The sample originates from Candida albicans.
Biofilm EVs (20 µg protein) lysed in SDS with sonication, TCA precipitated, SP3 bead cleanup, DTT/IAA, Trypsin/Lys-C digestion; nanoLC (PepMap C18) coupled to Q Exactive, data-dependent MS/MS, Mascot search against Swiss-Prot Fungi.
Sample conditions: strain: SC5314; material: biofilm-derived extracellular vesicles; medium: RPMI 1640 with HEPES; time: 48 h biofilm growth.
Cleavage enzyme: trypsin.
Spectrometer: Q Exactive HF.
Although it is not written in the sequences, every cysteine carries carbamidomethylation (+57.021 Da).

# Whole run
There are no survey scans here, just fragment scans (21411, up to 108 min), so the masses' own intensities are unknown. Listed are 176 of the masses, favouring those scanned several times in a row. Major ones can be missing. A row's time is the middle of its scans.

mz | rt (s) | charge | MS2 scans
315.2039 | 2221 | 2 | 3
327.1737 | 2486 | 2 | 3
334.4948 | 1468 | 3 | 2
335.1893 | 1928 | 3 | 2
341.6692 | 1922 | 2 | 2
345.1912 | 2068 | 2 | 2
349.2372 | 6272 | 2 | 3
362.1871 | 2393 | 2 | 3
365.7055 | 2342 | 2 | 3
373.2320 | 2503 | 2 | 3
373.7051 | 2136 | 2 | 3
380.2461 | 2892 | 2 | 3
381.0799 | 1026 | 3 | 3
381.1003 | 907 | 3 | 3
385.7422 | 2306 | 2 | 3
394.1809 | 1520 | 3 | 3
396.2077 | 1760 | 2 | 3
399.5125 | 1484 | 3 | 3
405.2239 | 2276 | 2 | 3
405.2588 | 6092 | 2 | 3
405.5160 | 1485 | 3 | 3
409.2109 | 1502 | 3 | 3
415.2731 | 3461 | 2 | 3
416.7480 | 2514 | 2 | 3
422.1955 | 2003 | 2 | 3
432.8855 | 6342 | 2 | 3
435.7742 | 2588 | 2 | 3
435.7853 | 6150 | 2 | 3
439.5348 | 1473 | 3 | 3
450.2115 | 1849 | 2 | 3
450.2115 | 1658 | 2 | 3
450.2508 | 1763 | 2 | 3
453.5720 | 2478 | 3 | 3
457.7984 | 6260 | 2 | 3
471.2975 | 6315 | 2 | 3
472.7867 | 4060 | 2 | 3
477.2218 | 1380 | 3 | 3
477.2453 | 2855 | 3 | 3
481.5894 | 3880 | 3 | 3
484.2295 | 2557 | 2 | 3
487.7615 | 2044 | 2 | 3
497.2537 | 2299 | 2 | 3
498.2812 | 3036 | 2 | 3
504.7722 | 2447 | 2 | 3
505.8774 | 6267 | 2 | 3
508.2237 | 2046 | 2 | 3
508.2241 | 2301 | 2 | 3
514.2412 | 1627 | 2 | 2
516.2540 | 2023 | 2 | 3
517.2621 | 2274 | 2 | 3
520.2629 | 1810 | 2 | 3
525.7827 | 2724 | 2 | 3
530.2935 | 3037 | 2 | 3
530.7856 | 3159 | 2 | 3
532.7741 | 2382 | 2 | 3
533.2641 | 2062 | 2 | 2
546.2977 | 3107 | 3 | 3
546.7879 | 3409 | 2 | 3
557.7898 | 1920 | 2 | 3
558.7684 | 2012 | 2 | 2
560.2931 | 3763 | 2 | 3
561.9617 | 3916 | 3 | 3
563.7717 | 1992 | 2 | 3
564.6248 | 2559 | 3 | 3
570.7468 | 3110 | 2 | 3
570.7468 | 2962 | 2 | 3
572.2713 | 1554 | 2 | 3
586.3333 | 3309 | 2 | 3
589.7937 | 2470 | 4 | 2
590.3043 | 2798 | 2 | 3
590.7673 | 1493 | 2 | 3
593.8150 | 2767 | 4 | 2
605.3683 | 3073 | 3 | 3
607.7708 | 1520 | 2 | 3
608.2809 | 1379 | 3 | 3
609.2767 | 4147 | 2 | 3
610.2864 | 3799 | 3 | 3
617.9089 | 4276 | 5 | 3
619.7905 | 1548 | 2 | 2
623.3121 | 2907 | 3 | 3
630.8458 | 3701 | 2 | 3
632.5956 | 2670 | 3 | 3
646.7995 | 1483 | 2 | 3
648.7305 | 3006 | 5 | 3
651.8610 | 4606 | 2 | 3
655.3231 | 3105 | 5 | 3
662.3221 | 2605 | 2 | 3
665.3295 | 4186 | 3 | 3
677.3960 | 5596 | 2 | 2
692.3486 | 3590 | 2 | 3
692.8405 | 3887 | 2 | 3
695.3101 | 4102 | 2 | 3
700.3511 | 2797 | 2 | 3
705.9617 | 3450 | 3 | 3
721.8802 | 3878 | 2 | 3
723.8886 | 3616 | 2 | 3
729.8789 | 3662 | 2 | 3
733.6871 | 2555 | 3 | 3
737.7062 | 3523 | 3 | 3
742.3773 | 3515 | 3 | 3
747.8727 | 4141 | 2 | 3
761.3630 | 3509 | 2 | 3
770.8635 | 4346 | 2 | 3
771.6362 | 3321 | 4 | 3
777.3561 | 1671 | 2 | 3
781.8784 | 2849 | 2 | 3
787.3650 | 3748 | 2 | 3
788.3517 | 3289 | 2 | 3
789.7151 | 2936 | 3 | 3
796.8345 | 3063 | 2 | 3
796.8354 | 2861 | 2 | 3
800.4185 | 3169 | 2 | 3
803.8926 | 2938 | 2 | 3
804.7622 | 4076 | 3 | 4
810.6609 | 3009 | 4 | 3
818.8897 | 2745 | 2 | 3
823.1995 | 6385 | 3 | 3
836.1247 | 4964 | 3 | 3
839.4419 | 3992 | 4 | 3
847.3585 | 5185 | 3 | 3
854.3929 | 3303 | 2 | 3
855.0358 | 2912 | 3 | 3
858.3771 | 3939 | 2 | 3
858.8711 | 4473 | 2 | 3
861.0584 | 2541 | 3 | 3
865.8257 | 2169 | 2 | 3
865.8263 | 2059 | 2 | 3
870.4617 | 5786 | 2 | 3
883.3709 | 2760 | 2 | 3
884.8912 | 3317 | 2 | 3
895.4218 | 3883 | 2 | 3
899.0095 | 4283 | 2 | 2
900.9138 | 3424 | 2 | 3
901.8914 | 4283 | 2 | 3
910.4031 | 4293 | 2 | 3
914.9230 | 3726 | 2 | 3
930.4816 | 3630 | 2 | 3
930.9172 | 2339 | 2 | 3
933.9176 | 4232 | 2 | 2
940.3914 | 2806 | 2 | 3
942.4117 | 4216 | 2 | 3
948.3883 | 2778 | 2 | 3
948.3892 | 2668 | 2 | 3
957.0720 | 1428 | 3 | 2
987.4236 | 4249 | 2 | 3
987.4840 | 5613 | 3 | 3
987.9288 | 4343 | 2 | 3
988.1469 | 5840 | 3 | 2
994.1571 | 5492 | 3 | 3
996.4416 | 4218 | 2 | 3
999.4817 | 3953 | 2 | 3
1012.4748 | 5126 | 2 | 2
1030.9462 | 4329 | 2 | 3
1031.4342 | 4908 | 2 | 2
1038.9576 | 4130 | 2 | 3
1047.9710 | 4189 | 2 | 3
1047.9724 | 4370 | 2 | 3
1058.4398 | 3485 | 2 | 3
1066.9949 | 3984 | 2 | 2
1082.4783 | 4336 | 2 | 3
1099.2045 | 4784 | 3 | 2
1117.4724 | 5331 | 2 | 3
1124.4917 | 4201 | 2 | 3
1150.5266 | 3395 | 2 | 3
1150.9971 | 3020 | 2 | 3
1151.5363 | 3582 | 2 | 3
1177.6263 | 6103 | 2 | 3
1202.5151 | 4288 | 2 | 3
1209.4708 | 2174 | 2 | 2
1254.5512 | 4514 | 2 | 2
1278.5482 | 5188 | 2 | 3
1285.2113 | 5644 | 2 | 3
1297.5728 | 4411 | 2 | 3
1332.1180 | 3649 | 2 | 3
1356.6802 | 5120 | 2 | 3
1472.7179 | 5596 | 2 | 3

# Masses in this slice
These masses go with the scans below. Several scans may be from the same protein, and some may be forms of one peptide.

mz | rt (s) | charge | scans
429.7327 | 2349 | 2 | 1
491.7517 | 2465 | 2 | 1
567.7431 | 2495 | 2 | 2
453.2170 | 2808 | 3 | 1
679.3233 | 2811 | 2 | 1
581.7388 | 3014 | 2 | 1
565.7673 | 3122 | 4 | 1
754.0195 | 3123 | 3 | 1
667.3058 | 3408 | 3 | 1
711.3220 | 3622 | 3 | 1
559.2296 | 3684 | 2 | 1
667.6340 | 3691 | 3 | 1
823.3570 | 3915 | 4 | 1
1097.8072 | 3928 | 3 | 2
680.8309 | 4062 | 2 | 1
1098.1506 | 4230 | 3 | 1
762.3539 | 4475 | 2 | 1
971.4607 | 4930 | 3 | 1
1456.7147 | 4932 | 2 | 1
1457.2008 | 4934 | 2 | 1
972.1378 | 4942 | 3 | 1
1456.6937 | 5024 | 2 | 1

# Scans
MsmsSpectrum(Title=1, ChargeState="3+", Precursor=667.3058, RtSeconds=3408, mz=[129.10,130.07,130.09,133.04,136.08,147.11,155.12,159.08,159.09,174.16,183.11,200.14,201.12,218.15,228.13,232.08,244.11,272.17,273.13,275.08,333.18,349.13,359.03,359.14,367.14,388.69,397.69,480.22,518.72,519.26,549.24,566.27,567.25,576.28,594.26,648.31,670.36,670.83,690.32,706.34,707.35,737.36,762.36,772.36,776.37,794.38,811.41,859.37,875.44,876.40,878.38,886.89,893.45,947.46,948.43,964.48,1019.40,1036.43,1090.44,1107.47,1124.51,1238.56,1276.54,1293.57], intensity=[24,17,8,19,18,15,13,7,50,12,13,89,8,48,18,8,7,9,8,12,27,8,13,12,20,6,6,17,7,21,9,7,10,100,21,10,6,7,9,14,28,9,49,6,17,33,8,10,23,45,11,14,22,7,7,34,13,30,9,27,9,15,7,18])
Assignments: 147.11 = y_1 +K | 218.15 = y_2 +A | 333.18 = y_3 +D | 519.26 = y_4 +W | 576.28 = y_5 +G | 762.36 = y_6 +W | 876.40 = y_7 +N | 1036.43 = y_8 +C | 518.72 = y_8^2 | 1107.47 = y_9 +A | 1293.57 = y_11 +SV | 772.36 = y_13^2 +HI | 886.89 = y_15^2 +ND | 228.13 = b_2 +NI | 594.26 = b_5 +NDH | 707.35 = b_6 +I | 794.38 = b_7 +S | 397.69 = b_7^2 | 893.45 = b_8 +V | 964.48 = b_9 +A | 1124.51 = b_10 +C | 1238.56 = b_11 +N | 129.10 = y_1-H2O | 130.09 = y_1-NH3 | 201.12 = y_2-NH3 | 859.37 = y_7-NH3 | 1019.40 = y_8-NH3 | 1090.44 = y_9-NH3 | 1276.54 = y_11-NH3 | 878.38 = y_15-NH3^2 | 690.32 = b_6-NH3 | 776.37 = b_7-H2O | 388.69 = b_7-H2O^2 | 875.44 = b_8-H2O | 947.46 = b_9-NH3 | 200.14 = a_2 | 566.27 = a_5 | 232.08 = internal AC | 244.11 = internal WG | 275.08 = internal CN | 359.14 = internal GWD | 367.14 = internal NDH | 480.22 = internal INDH | 133.04 = imm(C(cam)) | 159.09 = imm(W)
Match: NINDHISVACNWGWDAK
Chance of being right: 0.99

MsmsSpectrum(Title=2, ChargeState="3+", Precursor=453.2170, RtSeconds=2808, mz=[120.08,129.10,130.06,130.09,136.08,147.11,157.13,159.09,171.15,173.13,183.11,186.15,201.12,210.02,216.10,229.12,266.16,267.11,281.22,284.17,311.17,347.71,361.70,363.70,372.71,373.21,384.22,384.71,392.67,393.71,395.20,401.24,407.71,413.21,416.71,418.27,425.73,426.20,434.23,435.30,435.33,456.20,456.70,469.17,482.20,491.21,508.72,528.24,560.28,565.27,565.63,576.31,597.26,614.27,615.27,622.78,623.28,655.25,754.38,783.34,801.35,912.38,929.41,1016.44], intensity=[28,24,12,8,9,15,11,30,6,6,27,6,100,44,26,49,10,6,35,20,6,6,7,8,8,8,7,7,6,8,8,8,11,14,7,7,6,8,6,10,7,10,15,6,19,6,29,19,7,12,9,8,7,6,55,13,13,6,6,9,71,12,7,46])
Assignments: 147.11 = y_1 +K | 284.17 = y_2 +H | 413.21 = y_3 +E | 528.24 = y_4 +D | 615.27 = y_5 +S | 801.35 = y_6 +W | 929.41 = y_7 +Q | 1016.44 = y_8 +S | 508.72 = y_8^2 | 565.27 = y_9^2 +I | 622.78 = y_10^2 +D | 229.12 = b_2 +LD | 129.10 = y_1-H2O | 130.09 = y_1-NH3 | 266.16 = y_2-H2O | 395.20 = y_3-H2O | 597.26 = y_5-H2O | 783.34 = y_6-H2O | 392.67 = y_6-NH3^2 | 912.38 = y_7-NH3 | 456.20 = y_7-H2O^2 | 456.70 = y_7-NH3^2 | 614.27 = y_10-NH3^2 | 201.12 = a_2 | 216.10 = internal SQ | 267.11 = internal EH | 469.17 = internal SDEH | 159.09 = imm(W) | 623.28 = y_10^2 13C
Match: LDISQWSDEHK
Chance of being right: 0.99

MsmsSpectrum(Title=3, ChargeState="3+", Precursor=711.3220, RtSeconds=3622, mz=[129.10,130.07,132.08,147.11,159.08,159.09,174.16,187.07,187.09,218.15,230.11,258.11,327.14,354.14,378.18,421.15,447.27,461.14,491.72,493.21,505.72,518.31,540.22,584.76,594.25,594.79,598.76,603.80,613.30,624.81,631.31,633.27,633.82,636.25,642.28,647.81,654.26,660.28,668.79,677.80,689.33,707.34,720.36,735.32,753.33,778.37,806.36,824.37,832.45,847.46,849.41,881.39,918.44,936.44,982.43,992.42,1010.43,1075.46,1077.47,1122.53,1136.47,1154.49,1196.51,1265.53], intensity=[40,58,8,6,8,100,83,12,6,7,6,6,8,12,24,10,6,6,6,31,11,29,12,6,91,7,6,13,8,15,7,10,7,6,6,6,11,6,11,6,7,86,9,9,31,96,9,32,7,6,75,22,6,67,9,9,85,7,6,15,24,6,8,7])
Assignments: 147.11 = y_1 +K | 218.15 = y_2 +A | 378.18 = y_3 +C | 493.21 = y_4 +D | 594.25 = y_5 +T | 707.34 = y_6 +L | 778.37 = y_7 +A | 849.41 = y_8 +A | 936.44 = y_9 +S | 1122.53 = y_10 +W | 354.14 = b_3 +ESH | 540.22 = b_4 +W | 654.26 = b_5 +N | 753.33 = b_6 +V | 824.37 = b_7 +A | 881.39 = b_8 +G | 1010.43 = b_9 +E | 505.72 = b_9^2 | 1196.51 = b_10 +W | 598.76 = b_10^2 | 642.28 = b_11^2 +S | 677.80 = b_12^2 +A | 129.10 = y_1-H2O | 689.33 = y_6-H2O | 918.44 = y_9-H2O | 636.25 = b_5-H2O | 735.32 = b_6-H2O | 806.36 = b_7-H2O | 992.42 = b_9-H2O | 1265.53 = b_11-H2O | 633.27 = b_11-H2O^2 | 668.79 = b_12-H2O^2 | 982.43 = a_9 | 159.08 = internal SA | 187.07 = internal GE | 230.11 = internal SAA | 258.11 = internal AGE | 159.09 = imm(W)
Match: ESHWNVAGEWSAALTDCAK
Chance of being right: 0.99

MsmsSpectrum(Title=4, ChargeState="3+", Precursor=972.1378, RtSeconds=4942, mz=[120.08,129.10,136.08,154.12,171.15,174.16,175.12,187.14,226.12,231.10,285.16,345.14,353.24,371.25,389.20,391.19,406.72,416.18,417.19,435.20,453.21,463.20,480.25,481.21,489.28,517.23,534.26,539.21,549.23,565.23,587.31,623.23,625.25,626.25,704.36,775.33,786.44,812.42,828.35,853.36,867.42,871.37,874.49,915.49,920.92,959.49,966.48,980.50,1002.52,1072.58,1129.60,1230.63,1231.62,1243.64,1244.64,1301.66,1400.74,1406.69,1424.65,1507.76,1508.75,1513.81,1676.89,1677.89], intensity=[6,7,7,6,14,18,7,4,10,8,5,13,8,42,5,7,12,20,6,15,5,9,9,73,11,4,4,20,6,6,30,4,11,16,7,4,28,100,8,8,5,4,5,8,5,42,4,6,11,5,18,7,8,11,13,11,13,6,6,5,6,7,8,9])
Assignments: 175.12 = y_1 +R | 391.19 = y_3 +TD | 587.31 = y_5 +PV | 812.42 = y_7 +PQ | 406.72 = y_7^2 | 959.49 = y_8 +F | 480.25 = y_8^2 | 1072.58 = y_9 +L | 1129.60 = y_10 +G | 1243.64 = y_11 +N | 1406.69 = y_12 +Y | 1507.76 = y_13 +T | 231.10 = b_2 +TE | 345.14 = b_3 +N | 416.18 = b_4 +A | 828.35 = b_7 +PEW | 285.16 = y_5-H2O^2 | 625.25 = b_6-NH3 | 226.12 = internal PQ | 775.33 = internal PEWSFQ | 120.08 = imm(F) | 136.08 = imm(Y) | 626.25 = b_6-NH3 13C | 1244.64 = y_11 13C | 1508.75 = y_13 13C
Match: TENAPEWSFQTLTYNGLFPQPVTDR at M+3
Chance of being right: 0.98

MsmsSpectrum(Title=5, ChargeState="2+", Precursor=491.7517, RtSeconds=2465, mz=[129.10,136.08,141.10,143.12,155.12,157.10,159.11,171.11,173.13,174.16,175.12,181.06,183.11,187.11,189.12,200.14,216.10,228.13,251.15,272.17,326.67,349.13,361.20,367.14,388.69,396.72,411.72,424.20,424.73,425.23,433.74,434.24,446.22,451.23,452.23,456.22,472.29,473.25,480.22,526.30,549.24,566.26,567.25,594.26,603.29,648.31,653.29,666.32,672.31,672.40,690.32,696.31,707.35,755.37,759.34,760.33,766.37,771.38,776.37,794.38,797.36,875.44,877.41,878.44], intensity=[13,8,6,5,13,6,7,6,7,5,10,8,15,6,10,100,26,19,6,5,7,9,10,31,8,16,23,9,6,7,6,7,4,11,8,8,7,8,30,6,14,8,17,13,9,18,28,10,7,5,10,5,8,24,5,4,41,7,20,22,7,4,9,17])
Relative to scan 1, the neutral mass is about 1017.41 Da lighter. Shared peaks include scan 1's b_2, b_5, b_6 and b_7.
Assignments: 189.12 = y_2 +VA | 526.30 = y_5 +HIS | 755.37 = y_7 +ND | 228.13 = b_2 +NI | 594.26 = b_5 +NDH | 707.35 = b_6 +I | 794.38 = b_7 +S | 171.11 = y_2-H2O | 690.32 = b_6-NH3 | 776.37 = b_7-H2O | 388.69 = b_7-H2O^2 | 875.44 = b_8-H2O | 200.14 = a_2 | 367.14 = internal NDH | 480.22 = internal INDH
Match: NINDHISVA
Chance of being right: 0.98

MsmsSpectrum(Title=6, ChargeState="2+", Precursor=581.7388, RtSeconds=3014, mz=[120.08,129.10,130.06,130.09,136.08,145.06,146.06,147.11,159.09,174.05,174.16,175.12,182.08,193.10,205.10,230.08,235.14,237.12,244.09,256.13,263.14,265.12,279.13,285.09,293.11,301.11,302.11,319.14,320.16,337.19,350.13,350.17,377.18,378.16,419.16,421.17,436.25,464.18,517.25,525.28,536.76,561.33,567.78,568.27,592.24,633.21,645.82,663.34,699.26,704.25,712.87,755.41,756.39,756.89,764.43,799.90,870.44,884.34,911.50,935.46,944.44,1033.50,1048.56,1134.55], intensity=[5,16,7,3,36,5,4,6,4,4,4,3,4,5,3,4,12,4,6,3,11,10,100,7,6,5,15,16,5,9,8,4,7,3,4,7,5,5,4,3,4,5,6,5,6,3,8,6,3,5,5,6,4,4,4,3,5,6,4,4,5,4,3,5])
Assignments: 182.08 = y_1 +Y | 279.13 = y_2 +P | 350.17 = y_3 +A | 293.11 = b_2 +YE | 350.13 = b_3 +G | 421.17 = b_4 +A | 699.26 = b_6 +YD | 884.34 = b_8 +NA | 265.12 = a_2 | 301.11 = internal DNA | 464.18 = internal AYDN | 136.08 = imm(Y)
Match: YEGAYDNAPY
Chance of being right: 0.99

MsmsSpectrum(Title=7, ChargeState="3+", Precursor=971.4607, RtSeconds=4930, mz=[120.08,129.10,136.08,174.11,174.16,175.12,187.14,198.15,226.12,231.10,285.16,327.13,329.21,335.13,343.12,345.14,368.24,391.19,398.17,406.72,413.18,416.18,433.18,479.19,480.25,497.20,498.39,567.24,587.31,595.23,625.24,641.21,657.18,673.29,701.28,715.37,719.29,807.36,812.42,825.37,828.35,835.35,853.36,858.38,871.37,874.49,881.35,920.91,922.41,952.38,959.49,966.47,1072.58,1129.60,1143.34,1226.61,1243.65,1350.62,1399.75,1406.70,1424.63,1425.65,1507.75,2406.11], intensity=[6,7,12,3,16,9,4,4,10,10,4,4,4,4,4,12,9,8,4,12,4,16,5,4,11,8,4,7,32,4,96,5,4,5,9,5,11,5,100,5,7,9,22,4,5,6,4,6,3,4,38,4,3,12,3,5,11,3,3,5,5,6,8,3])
Assignments: 175.12 = y_1 +R | 391.19 = y_3 +TD | 587.31 = y_5 +PV | 715.37 = y_6 +Q | 812.42 = y_7 +P | 406.72 = y_7^2 | 959.49 = y_8 +F | 480.25 = y_8^2 | 1072.58 = y_9 +L | 1129.60 = y_10 +G | 1243.65 = y_11 +N | 1406.70 = y_12 +Y | 1507.75 = y_13 +T | 231.10 = b_2 +TE | 345.14 = b_3 +N | 416.18 = b_4 +A | 828.35 = b_7 +PEW | 285.16 = y_5-H2O^2 | 1226.61 = y_11-NH3 | 327.13 = b_3-H2O | 398.17 = b_4-H2O | 625.24 = b_6-NH3 | 226.12 = internal PQ | 335.13 = internal YNG | 413.18 = internal PEW | 120.08 = imm(F) | 136.08 = imm(Y)
Match: TENAPEWSFQ[Deamidated]TLTYNGLFPQPVTDR
Chance of being right: 0.85

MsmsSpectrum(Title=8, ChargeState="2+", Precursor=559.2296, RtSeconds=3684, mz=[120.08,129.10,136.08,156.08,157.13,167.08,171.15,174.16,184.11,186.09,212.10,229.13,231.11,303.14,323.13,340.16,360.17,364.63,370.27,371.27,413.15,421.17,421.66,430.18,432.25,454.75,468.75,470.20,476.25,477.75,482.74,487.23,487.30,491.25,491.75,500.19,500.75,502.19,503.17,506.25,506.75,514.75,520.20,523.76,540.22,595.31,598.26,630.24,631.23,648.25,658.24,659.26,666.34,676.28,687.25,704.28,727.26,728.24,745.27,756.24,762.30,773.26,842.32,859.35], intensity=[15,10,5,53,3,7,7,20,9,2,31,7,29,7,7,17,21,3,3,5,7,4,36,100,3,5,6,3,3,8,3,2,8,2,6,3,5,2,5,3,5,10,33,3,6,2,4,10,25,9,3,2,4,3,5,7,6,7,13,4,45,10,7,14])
Assignments: 156.08 = y_1 +H | 303.14 = y_2 +F | 360.17 = y_3 +G | 520.20 = y_4 +C | 648.25 = y_5 +Q | 762.30 = y_6 +N | 859.35 = y_7 +P | 430.18 = y_7^2 | 470.20 = b_4 | 598.26 = b_5 +Q | 502.19 = y_4-H2O | 631.23 = y_5-NH3 | 745.27 = y_6-NH3 | 842.32 = y_7-NH3 | 421.66 = y_7-NH3^2 | 231.11 = a_2 | 184.11 = internal PN-CO | 212.10 = internal PN | 340.16 = internal PNQ | 487.23 = internal FPNQ | 500.19 = internal PNQC | 704.28 = internal PNQCGF | 120.08 = imm(F)
Match: [Gln->pyro-Glu]-QFPNQCGFH
Chance of being right: 0.99

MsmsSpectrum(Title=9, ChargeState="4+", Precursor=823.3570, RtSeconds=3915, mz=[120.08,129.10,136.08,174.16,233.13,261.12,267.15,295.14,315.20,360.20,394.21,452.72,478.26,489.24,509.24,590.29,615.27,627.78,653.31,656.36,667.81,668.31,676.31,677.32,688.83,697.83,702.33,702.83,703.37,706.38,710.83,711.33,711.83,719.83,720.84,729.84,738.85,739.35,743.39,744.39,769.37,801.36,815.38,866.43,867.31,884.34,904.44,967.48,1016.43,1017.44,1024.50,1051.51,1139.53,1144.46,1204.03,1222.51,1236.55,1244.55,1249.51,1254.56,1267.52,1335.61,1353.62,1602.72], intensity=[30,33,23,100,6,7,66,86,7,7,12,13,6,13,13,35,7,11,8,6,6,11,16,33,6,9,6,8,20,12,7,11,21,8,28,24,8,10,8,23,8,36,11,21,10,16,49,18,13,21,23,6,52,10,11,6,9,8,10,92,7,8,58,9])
Against scan 2, this peptide measures about 1932.77 Da heavier. Shared peaks include scan 2's y_5, y_6 and y_8.
Assignments: 615.27 = y_5 | 801.36 = y_6 +W | 1016.43 = y_8 +SQ | 1244.55 = y_10 +DI | 1017.44 = y_17^2 | 1204.03 = y_20^2 +PYI | 884.34 = b_8 | 1144.46 = b_10 +PY | 129.10 = y_1-H2O | 267.15 = y_2-NH3 | 867.31 = b_8-NH3 | 136.08 = imm(Y)
Match: YEGAYDNAPYIGSCQPM[Oxidation]LDISQWSDEHK
Chance of being right: 0.90

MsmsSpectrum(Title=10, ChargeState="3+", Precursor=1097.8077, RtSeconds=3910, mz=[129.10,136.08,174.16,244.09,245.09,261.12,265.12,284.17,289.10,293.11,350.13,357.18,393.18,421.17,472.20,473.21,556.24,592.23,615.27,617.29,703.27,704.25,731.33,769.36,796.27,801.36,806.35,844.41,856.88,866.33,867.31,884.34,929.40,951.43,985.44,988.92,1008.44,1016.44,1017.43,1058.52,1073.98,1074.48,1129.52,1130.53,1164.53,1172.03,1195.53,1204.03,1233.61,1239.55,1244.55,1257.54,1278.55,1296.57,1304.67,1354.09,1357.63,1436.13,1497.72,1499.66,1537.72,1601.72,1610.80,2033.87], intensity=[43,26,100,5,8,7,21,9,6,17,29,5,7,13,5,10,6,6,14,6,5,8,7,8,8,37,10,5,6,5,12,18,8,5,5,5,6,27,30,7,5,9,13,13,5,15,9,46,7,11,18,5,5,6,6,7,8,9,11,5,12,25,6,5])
Assignments: 284.17 = y_2 +HK | 615.27 = y_5 +SDE | 929.40 = y_7 +QW | 1016.44 = y_8 +S | 1129.52 = y_9 +I | 1244.55 = y_10 +D | 1357.63 = y_11 +L | 1601.72 = y_13 +PM[Oxidation] | 988.92 = y_16^2 +SCQ | 2033.87 = y_17 +G | 1017.43 = y_17^2 | 1073.98 = y_18^2 +I | 1204.03 = y_20^2 +PY | 1239.55 = y_21^2 +A | 1296.57 = y_22^2 +N | 1354.09 = y_23^2 +D | 1499.66 = y_26^2 +GAY | 293.11 = b_2 +YE | 350.13 = b_3 +G | 421.17 = b_4 +A | 884.34 = b_8 | 1257.54 = b_11 +PYI | 129.10 = y_1-H2O | 1537.72 = y_13-CH4SO | 856.88 = y_14-NH3^2 | 985.44 = y_17-CH4SO^2 | 1008.44 = y_17-H2O^2 | 1172.03 = y_20-CH4SO^2 | 1195.53 = y_20-NH3^2 | 796.27 = b_7-NH3 | 866.33 = b_8-H2O | 867.31 = b_8-NH3 | 265.12 = a_2 | 393.18 = a_4 | 245.09 = internal PM[Oxidation] | 261.12 = internal PY | 289.10 = internal CQ | 473.21 = internal PM[Oxidation]LD | 136.08 = imm(Y) | 1074.48 = y_18^2 13C | 1130.53 = y_9 13C
Match: YEGAYDNAPYIGSCQPM[Oxidation]LDISQWSDEHK at M+1
Chance of being right: 0.99

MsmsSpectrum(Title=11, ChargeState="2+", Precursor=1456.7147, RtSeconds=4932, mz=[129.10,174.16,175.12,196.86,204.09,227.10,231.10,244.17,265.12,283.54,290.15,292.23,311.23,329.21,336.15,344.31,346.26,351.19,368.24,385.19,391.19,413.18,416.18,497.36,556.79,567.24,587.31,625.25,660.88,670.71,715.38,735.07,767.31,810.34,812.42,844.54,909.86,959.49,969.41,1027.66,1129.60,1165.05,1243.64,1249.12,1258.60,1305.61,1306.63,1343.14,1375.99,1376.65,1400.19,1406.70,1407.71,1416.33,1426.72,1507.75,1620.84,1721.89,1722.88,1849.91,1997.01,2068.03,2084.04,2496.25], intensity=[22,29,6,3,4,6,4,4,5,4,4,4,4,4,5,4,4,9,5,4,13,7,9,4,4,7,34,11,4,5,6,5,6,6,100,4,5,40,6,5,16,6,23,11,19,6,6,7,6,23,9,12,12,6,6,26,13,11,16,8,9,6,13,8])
Assignments: 175.12 = y_1 +R | 290.15 = y_2 +D | 391.19 = y_3 +T | 587.31 = y_5 +PV | 715.38 = y_6 +Q | 812.42 = y_7 +P | 959.49 = y_8 +F | 1129.60 = y_10 +GL | 1243.64 = y_11 +N | 1406.70 = y_12 +Y | 1507.75 = y_13 +T | 1620.84 = y_14 +L | 1721.89 = y_15 +T | 1997.01 = y_17 +FQ | 2084.04 = y_18 +S | 231.10 = b_2 +TE | 416.18 = b_4 +NA | 625.25 = b_6-NH3 | 810.34 = b_7-H2O | 227.10 = internal PE | 265.12 = internal TY | 413.18 = internal PEW | 1407.71 = y_12 13C | 1722.88 = y_15 13C
Match: TENAPEWSFQTLTYNGLFPQPVTDR at M+1
Chance of being right: 0.90

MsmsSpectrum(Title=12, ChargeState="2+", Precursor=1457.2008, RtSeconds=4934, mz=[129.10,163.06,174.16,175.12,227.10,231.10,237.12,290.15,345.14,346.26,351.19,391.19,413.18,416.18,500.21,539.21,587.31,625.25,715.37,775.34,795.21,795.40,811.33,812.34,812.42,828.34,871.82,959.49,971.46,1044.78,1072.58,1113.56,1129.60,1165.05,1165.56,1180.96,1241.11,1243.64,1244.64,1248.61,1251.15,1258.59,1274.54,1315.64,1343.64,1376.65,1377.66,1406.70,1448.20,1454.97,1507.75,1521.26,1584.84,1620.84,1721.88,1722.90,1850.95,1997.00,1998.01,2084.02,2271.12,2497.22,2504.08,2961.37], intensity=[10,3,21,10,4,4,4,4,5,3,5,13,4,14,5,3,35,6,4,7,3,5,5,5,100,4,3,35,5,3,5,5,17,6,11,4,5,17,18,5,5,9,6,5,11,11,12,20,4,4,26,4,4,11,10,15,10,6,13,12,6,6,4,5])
Assignments: 175.12 = y_1 +R | 290.15 = y_2 +D | 391.19 = y_3 +T | 587.31 = y_5 +PV | 715.37 = y_6 +Q | 812.42 = y_7 +P | 959.49 = y_8 +F | 1072.58 = y_9 +L | 1129.60 = y_10 +G | 1243.64 = y_11 +N | 1406.70 = y_12 +Y | 1507.75 = y_13 +T | 1620.84 = y_14 +L | 1721.88 = y_15 +T | 1997.00 = y_17 +FQ | 1248.61 = y_21^2 | 231.10 = b_2 +TE | 345.14 = b_3 +N | 416.18 = b_4 +A | 795.40 = y_7-NH3 | 625.25 = b_6-NH3 | 811.33 = b_7-NH3 | 227.10 = internal PE | 413.18 = internal PEW | 500.21 = internal PEWS | 775.34 = internal PEWSFQ | 1244.64 = y_11 13C | 1722.90 = y_15 13C | 1998.01 = y_17 13C
Match: TENAPEWSFQTLTYNGLFPQPVTDR at M+2
Chance of being right: 0.98

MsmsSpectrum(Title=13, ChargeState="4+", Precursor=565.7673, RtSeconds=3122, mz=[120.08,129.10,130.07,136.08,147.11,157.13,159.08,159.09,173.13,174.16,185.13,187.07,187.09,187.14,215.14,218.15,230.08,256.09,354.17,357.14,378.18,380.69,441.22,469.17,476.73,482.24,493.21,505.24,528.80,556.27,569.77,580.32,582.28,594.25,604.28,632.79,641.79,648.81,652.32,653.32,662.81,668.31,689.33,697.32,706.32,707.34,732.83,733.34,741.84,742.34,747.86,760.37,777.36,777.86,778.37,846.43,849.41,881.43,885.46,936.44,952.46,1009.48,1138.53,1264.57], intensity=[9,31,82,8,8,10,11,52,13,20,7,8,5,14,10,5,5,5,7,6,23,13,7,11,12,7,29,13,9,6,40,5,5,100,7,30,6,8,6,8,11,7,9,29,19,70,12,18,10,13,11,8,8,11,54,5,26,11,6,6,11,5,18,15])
Against scan 3, this peptide measures about 128.10 Da heavier. Recurring here: scan 3's y_2, y_3, y_4, y_5, y_6, y_7, y_8 and y_9. Shifted by that mass: that scan's b_3 to 482.24 (b_4 here), b_4 to 668.31 (b_5 here), b_6 to 881.43 (b_7 here), b_7 to 952.46 (b_8 here), b_8 to 1009.48 (b_9 here).
Assignments: 147.11 = y_1 +K | 218.15 = y_2 +A | 378.18 = y_3 +C | 493.21 = y_4 +D | 594.25 = y_5 +T | 707.34 = y_6 +L | 354.17 = y_6^2 | 778.37 = y_7 +A | 849.41 = y_8 +A | 936.44 = y_9 +S | 482.24 = b_4 | 668.31 = b_5 +W | 881.43 = b_7 +NV | 441.22 = b_7^2 | 952.46 = b_8 +A | 476.73 = b_8^2 | 1009.48 = b_9 +G | 505.24 = b_9^2 | 1138.53 = b_10 +E | 569.77 = b_10^2 | 662.81 = b_11^2 +W | 706.32 = b_12^2 +S | 741.84 = b_13^2 +A | 777.36 = b_14^2 +A | 556.27 = b_15^3 +L | 129.10 = y_1-H2O | 689.33 = y_6-H2O | 760.37 = y_7-H2O | 380.69 = y_7-H2O^2 | 697.32 = b_12-H2O^2 | 732.83 = b_13-H2O^2 | 157.13 = internal AL-CO | 159.08 = internal SA | 185.13 = internal AL | 187.07 = internal GE | 187.14 = internal LT-CO | 215.14 = internal LT | 159.09 = imm(W) | 733.34 = b_13-H2O^2 13C | 742.34 = b_13^2 13C | 777.86 = b_14^2 13C
Match: KESHWNVAGEWSAALTDCAK
Chance of being right: 0.99

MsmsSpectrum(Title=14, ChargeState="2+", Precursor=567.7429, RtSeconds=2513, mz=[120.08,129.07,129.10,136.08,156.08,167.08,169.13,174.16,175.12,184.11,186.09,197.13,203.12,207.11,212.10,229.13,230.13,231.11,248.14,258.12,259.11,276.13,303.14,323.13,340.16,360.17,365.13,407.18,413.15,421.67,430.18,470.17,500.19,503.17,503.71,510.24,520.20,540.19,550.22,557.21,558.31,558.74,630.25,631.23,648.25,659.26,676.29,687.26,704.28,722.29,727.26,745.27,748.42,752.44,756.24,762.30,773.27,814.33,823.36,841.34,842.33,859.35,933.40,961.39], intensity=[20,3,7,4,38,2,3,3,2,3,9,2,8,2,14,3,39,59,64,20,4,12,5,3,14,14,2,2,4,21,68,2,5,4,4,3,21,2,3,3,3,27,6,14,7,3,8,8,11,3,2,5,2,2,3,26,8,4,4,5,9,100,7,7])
Relative to scan 8, this peptide measures about 17.03 Da heavier. Shared peaks include that scan's y_1, y_2, y_3, y_4, y_5, y_6, y_7 and y_7^2.
Assignments: 156.08 = y_1 +H | 303.14 = y_2 +F | 360.17 = y_3 +G | 520.20 = y_4 +C | 648.25 = y_5 +Q | 762.30 = y_6 +N | 859.35 = y_7 +P | 430.18 = y_7^2 | 503.71 = y_8^2 +F | 276.13 = b_2 +QF | 631.23 = y_5-NH3 | 745.27 = y_6-NH3 | 842.33 = y_7-NH3 | 421.67 = y_7-NH3^2 | 258.12 = b_2-H2O | 259.11 = b_2-NH3 | 814.33 = b_7-H2O | 961.39 = b_8-H2O | 248.14 = a_2 | 558.74 = parent-H2O^2 | 184.11 = internal PN-CO | 212.10 = internal PN | 340.16 = internal PNQ | 365.13 = internal CGF | 500.19 = internal PNQC | 557.21 = internal PNQCG | 704.28 = internal PNQCGF | 120.08 = imm(F)
Match: QFPNQCGFH
Chance of being right: 0.99

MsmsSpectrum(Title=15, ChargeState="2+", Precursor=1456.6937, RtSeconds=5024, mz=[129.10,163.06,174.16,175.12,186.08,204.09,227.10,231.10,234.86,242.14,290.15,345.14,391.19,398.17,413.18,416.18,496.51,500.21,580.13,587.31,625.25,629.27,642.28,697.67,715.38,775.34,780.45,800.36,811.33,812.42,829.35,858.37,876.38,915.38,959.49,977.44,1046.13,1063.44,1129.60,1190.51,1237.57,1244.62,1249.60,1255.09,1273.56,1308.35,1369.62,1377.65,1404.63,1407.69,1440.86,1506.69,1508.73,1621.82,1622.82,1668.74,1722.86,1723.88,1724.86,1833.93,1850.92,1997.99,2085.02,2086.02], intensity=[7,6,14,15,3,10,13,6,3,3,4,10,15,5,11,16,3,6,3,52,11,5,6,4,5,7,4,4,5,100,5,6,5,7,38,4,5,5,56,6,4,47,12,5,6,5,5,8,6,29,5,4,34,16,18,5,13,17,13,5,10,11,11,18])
Same neutral mass as scan 7, at another charge, but 2 min later. A modification may sit on another residue here, which would move the fragments between the two sites. Recurring here: scan 7's b_4, y_1, y_3, y_5, y_6, y_7, y_8 and y_10.
Assignments: 175.12 = y_1 +R | 290.15 = y_2 +D | 391.19 = y_3 +T | 587.31 = y_5 +PV | 715.38 = y_6 +Q | 812.42 = y_7 +P | 959.49 = y_8 +F | 1129.60 = y_10 +GL | 1244.62 = y_11 +N[Deamidated] | 1407.69 = y_12 +Y | 1508.73 = y_13 +T | 1621.82 = y_14 +L | 1722.86 = y_15 +T | 1850.92 = y_16 +Q | 1997.99 = y_17 +F | 2085.02 = y_18 +S | 231.10 = b_2 +TE | 345.14 = b_3 +N | 416.18 = b_4 +A | 642.28 = b_6 +PE | 915.38 = b_8 +WS | 1190.51 = b_10 +FQ | 1404.63 = b_12 +TL | 1668.74 = b_14 +TY | 398.17 = b_4-H2O | 625.25 = b_6-NH3 | 1273.56 = b_11-H2O | 227.10 = internal PE | 413.18 = internal PEW | 500.21 = internal PEWS | 775.34 = internal PEWSFQ | 1622.82 = y_14 13C | 2086.02 = y_18 13C
Match: TENAPEWSFQTLTYN[Deamidated]GLFPQPVTDR
Chance of being right: 0.99

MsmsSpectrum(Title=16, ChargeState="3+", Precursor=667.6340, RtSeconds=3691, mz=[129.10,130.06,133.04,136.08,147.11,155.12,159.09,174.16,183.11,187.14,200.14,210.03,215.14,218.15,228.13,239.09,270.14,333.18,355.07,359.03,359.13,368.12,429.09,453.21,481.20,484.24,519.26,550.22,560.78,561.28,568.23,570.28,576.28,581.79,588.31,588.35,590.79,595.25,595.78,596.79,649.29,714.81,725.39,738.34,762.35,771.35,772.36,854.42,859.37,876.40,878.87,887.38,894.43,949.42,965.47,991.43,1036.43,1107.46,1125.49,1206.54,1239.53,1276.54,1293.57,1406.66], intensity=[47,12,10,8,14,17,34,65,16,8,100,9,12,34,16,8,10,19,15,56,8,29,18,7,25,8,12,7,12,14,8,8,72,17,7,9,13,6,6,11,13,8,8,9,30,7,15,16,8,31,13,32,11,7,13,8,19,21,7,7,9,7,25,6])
Relative to scan 1, the neutral mass is about 0.98 Da heavier. Shared peaks include scan 1's y_4, y_5, y_6, y_7, y_8, y_9, y_11 and y_13^2. Moved by the same mass: that scan's b_5 to 595.25, b_8 to 894.43, b_9 to 965.47, b_10 to 1125.49, b_11 to 1239.53.
Assignments: 147.11 = y_1 +K | 218.15 = y_2 +A | 333.18 = y_3 +D | 519.26 = y_4 +W | 576.28 = y_5 +G | 762.35 = y_6 +W | 876.40 = y_7 +N | 1036.43 = y_8 +C | 1107.46 = y_9 +A | 1206.54 = y_10 +V | 1293.57 = y_11 +S | 1406.66 = y_12 +I | 772.36 = y_13^2 +H | 887.38 = y_15^2 +N[Deamidated]D | 228.13 = b_2 +NI | 595.25 = b_5 +N[Deamidated]DH | 894.43 = b_8 +ISV | 965.47 = b_9 +A | 1125.49 = b_10 +C | 1239.53 = b_11 +N | 129.10 = y_1-H2O | 859.37 = y_7-NH3 | 1276.54 = y_11-NH3 | 878.87 = y_15-NH3^2 | 200.14 = a_2 | 359.13 = internal GWD | 368.12 = internal N[Deamidated]DH | 453.21 = internal DHIS | 481.20 = internal IN[Deamidated]DH | 133.04 = imm(C(cam)) | 159.09 = imm(W)
Match: NIN[Deamidated]DHISVACNWGWDAK
Chance of being right: 0.95

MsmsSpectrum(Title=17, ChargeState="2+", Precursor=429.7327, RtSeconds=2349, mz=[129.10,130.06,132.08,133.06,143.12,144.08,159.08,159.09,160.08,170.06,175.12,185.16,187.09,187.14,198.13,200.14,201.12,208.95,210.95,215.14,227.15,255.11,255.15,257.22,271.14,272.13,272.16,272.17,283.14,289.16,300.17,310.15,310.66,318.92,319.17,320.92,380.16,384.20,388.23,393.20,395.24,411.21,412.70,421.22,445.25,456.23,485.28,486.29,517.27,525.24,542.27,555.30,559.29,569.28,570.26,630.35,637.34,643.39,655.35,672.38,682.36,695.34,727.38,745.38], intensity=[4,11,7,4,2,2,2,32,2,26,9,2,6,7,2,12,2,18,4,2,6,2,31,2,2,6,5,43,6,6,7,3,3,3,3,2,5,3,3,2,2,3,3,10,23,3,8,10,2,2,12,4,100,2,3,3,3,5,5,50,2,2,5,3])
Assignments: 175.12 = y_1 +R | 289.16 = y_2 +N | 388.23 = y_3 +V | 445.25 = y_4 +G | 559.29 = y_5 +N | 672.38 = y_6 +L | 300.17 = b_2 +WL | 272.13 = y_2-NH3 | 542.27 = y_5-NH3 | 655.35 = y_6-NH3 | 272.17 = a_2 | 421.22 = parent-NH3^2 | 271.14 = internal NGV | 159.09 = imm(W)
Match: WLNGVNR
Chance of being right: 0.99

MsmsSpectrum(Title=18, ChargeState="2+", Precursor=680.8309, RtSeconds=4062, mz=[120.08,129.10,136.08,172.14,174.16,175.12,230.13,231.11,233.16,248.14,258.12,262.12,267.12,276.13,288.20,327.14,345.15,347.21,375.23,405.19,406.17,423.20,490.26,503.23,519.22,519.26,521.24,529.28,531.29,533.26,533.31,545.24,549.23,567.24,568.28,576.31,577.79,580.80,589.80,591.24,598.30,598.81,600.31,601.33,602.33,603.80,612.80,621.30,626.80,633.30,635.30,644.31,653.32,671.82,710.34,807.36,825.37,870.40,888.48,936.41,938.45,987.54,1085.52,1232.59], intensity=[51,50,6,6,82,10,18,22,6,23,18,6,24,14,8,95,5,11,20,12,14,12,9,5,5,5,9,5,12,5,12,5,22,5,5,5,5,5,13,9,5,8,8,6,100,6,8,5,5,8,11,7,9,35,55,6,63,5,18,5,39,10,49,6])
Assignments: 175.12 = y_1 +R | 288.20 = y_2 +L | 375.23 = y_3 +S | 490.26 = y_4 +N[Deamidated] | 653.32 = y_5 +Y | 710.34 = y_6 +G | 825.37 = y_7 +D | 938.45 = y_8 +L | 1085.52 = y_9 +F | 1232.59 = y_10 +F | 276.13 = b_2 +QF | 423.20 = b_3 +F | 807.36 = y_7-H2O | 258.12 = b_2-H2O | 405.19 = b_3-H2O | 406.17 = b_3-NH3 | 519.26 = b_4-NH3 | 633.30 = b_5-H2O | 248.14 = a_2 | 671.82 = parent-H2O^2 | 120.08 = imm(F) | 136.08 = imm(Y)
Match: QFFLDGYN[Deamidated]SLR
Chance of being right: 0.99

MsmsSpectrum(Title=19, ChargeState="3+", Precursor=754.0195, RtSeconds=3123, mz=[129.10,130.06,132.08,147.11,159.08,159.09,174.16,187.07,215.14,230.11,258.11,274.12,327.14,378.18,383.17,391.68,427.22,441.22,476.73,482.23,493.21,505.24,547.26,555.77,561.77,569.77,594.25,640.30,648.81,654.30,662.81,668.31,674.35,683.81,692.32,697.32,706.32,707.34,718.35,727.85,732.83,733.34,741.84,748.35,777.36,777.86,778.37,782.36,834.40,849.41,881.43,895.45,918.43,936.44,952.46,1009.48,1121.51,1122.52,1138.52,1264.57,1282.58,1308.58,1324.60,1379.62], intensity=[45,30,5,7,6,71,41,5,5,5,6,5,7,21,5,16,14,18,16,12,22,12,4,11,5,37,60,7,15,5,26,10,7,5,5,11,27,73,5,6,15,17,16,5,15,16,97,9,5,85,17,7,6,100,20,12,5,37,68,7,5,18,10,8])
Same neutral mass as scan 13, in a different charge state and at about the same time. The peaks in common include scan 13's y_1, y_3, y_4, y_5, y_6, y_7, y_8 and y_9.
Assignments: 147.11 = y_1 +K | 378.18 = y_3 +CA | 493.21 = y_4 +D | 594.25 = y_5 +T | 707.34 = y_6 +L | 778.37 = y_7 +A | 849.41 = y_8 +A | 936.44 = y_9 +S | 1122.52 = y_10 +W | 561.77 = y_10^2 | 1308.58 = y_12 +GE | 1379.62 = y_13 +A | 482.23 = b_4 | 668.31 = b_5 +W | 782.36 = b_6 +N | 391.68 = b_6^2 | 881.43 = b_7 +V | 441.22 = b_7^2 | 952.46 = b_8 +A | 476.73 = b_8^2 | 1009.48 = b_9 +G | 505.24 = b_9^2 | 1138.52 = b_10 +E | 569.77 = b_10^2 | 1324.60 = b_11 +W | 662.81 = b_11^2 | 706.32 = b_12^2 +S | 741.84 = b_13^2 +A | 777.36 = b_14^2 +A | 129.10 = y_1-H2O | 918.43 = y_9-H2O | 383.17 = b_6-NH3^2 | 1121.51 = b_10-NH3 | 654.30 = b_11-NH3^2 | 697.32 = b_12-H2O^2 | 732.83 = b_13-H2O^2 | 159.08 = internal SA | 187.07 = internal GE | 215.14 = internal LT | 230.11 = internal SAA | 258.11 = internal AGE | 274.12 = internal WS | 159.09 = imm(W) | 733.34 = b_13-H2O^2 13C | 777.86 = b_14^2 13C
Match: KESHWNVAGEWSAALTDCAK
Chance of being right: 0.99

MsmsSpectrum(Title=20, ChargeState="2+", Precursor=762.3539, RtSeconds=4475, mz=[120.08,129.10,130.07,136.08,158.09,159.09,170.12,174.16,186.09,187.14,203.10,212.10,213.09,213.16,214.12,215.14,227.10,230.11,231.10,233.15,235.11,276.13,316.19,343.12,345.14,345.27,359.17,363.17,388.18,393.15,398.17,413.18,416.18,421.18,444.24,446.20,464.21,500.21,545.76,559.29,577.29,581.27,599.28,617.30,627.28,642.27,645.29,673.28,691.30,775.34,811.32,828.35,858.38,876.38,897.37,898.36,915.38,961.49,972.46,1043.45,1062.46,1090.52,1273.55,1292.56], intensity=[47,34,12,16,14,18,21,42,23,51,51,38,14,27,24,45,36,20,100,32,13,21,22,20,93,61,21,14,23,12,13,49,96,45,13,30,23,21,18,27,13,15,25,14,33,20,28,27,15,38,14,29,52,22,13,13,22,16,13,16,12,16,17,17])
Against scan 7, the neutral mass is about 1388.67 Da lighter. Shared peaks include scan 7's b_2, b_3, b_4 and b_7.
Assignments: 233.15 = y_2 +LT | 231.10 = b_2 +TE | 345.14 = b_3 +N | 416.18 = b_4 +A | 642.27 = b_6 +PE | 828.35 = b_7 +W | 915.38 = b_8 +S | 215.14 = y_2-H2O | 316.19 = y_3-H2O | 444.24 = y_4-H2O | 1090.52 = y_9-H2O | 213.09 = b_2-H2O | 398.17 = b_4-H2O | 811.32 = b_7-NH3 | 897.37 = b_8-H2O | 898.36 = b_8-NH3 | 1273.55 = b_11-H2O | 203.10 = a_2 | 388.18 = a_4 | 363.17 = internal SFQ | 413.18 = internal PEW | 421.18 = internal WSF | 464.21 = internal SFQT | 500.21 = internal PEWS | 775.34 = internal PEWSFQ | 120.08 = imm(F) | 159.09 = imm(W)
Match: TENAPEWSFQTLT
Chance of being right: 0.99

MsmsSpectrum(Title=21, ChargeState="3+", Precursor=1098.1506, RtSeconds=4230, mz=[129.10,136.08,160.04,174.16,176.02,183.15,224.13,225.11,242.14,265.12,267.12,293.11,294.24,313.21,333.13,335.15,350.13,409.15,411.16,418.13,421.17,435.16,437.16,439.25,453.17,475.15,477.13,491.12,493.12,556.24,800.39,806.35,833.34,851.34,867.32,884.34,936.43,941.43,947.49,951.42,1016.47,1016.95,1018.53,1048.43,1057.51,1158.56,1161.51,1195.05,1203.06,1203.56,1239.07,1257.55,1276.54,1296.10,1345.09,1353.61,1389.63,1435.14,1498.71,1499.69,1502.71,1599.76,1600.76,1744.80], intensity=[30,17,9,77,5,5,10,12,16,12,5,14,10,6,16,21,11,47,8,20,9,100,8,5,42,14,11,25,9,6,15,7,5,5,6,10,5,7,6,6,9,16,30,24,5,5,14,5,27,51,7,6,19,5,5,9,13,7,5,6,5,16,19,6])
Assignments: 293.11 = b_2 +YE | 350.13 = b_3 +G | 421.17 = b_4 +A | 884.34 = b_8 | 1257.55 = b_11 +PYI | 129.10 = y_1-H2O | 1345.09 = y_23-H2O^2 | 867.32 = b_8-NH3 | 265.12 = a_2 | 136.08 = imm(Y)
Match: YEGAYDNAPYIGSCQPM[Oxidation]LDISQWSDEHK at M+2
Chance of being right: 0.45

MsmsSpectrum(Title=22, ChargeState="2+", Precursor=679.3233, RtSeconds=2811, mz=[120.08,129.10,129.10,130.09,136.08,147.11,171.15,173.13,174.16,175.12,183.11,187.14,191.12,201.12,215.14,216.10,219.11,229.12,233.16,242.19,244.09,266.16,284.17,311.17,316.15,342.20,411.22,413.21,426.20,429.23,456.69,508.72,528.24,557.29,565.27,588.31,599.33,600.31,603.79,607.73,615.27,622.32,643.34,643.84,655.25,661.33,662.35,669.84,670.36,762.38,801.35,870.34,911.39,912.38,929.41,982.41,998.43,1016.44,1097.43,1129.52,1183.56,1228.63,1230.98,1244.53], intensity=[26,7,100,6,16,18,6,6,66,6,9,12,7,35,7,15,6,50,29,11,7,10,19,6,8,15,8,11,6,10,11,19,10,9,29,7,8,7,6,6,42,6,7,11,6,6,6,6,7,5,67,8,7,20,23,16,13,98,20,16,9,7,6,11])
The same neutral mass as scan 2, at another charge and at about the same time. Recurring here: scan 2's y_3, y_4, y_5, y_6, y_7, y_8, y_8^2 and y_9^2.
Assignments: 147.11 = y_1 +K | 284.17 = y_2 +H | 413.21 = y_3 +E | 528.24 = y_4 +D | 615.27 = y_5 +S | 801.35 = y_6 +W | 929.41 = y_7 +Q | 1016.44 = y_8 +S | 508.72 = y_8^2 | 1129.52 = y_9 +I | 565.27 = y_9^2 | 229.12 = b_2 +LD | 342.20 = b_3 +I | 429.23 = b_4 +S | 557.29 = b_5 +Q | 129.10 = y_1-H2O | 130.09 = y_1-NH3 | 266.16 = y_2-H2O | 912.38 = y_7-NH3 | 456.69 = y_7-NH3^2 | 998.43 = y_8-H2O | 411.22 = b_4-H2O | 201.12 = a_2 | 216.10 = internal SQ | 316.15 = internal DIS
Match: LDISQWSDEHK
Chance of being right: 0.99

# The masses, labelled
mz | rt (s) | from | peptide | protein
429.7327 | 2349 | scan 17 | WLNGVNR | XOG1
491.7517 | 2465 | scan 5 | NINDHISVA | XOG1
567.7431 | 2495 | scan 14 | QFPNQCGFH | XOG1
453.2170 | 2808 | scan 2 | LDISQWSDEHK | XOG1
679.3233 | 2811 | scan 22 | LDISQWSDEHK | XOG1
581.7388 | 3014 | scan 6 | YEGAYDNAPY | XOG1
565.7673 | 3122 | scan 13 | KESHWNVAGEWSAALTDCAK | XOG1
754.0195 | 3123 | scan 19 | KESHWNVAGEWSAALTDCAK | XOG1
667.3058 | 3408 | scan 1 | NINDHISVACNWGWDAK | XOG1
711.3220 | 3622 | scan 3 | ESHWNVAGEWSAALTDCAK | XOG1
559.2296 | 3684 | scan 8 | [Gln->pyro-Glu]-QFPNQCGFH | XOG1
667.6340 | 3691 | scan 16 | NIN[Deamidated]DHISVACNWGWDAK | XOG1
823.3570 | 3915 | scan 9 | YEGAYDNAPYIGSCQPM[Oxidation]LDISQWSDEHK | XOG1
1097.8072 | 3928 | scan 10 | YEGAYDNAPYIGSCQPM[Oxidation]LDISQWSDEHK at M+1 | XOG1
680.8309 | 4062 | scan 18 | QFFLDGYN[Deamidated]SLR | XOG1
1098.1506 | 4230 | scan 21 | YEGAYDNAPYIGSCQPM[Oxidation]LDISQWSDEHK at M+2 (only a guess) | XOG1, if the peptide is right
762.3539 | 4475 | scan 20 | TENAPEWSFQTLT | XOG1
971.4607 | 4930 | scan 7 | TENAPEWSFQ[Deamidated]TLTYNGLFPQPVTDR | XOG1
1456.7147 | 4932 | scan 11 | TENAPEWSFQTLTYNGLFPQPVTDR at M+1 | XOG1
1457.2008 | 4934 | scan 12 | TENAPEWSFQTLTYNGLFPQPVTDR at M+2 | XOG1
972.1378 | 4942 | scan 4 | TENAPEWSFQTLTYNGLFPQPVTDR at M+3 | XOG1
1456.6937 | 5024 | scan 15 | TENAPEWSFQTLTYN[Deamidated]GLFPQPVTDR | XOG1

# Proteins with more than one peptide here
- Scans 1, 2, 3, 4, 5, 6, 7, 8, 9, 10, 11, 12, 13, 14, 15, 16, 17, 18, 19, 20 and 22: 12 peptides of Glucan 1,3-beta-glucosidase (XOG1, P29717). These scans cover residues 243-253, 304-347, 351-378 and 405-438 of its 438 residues. Scan 21 may belong here too.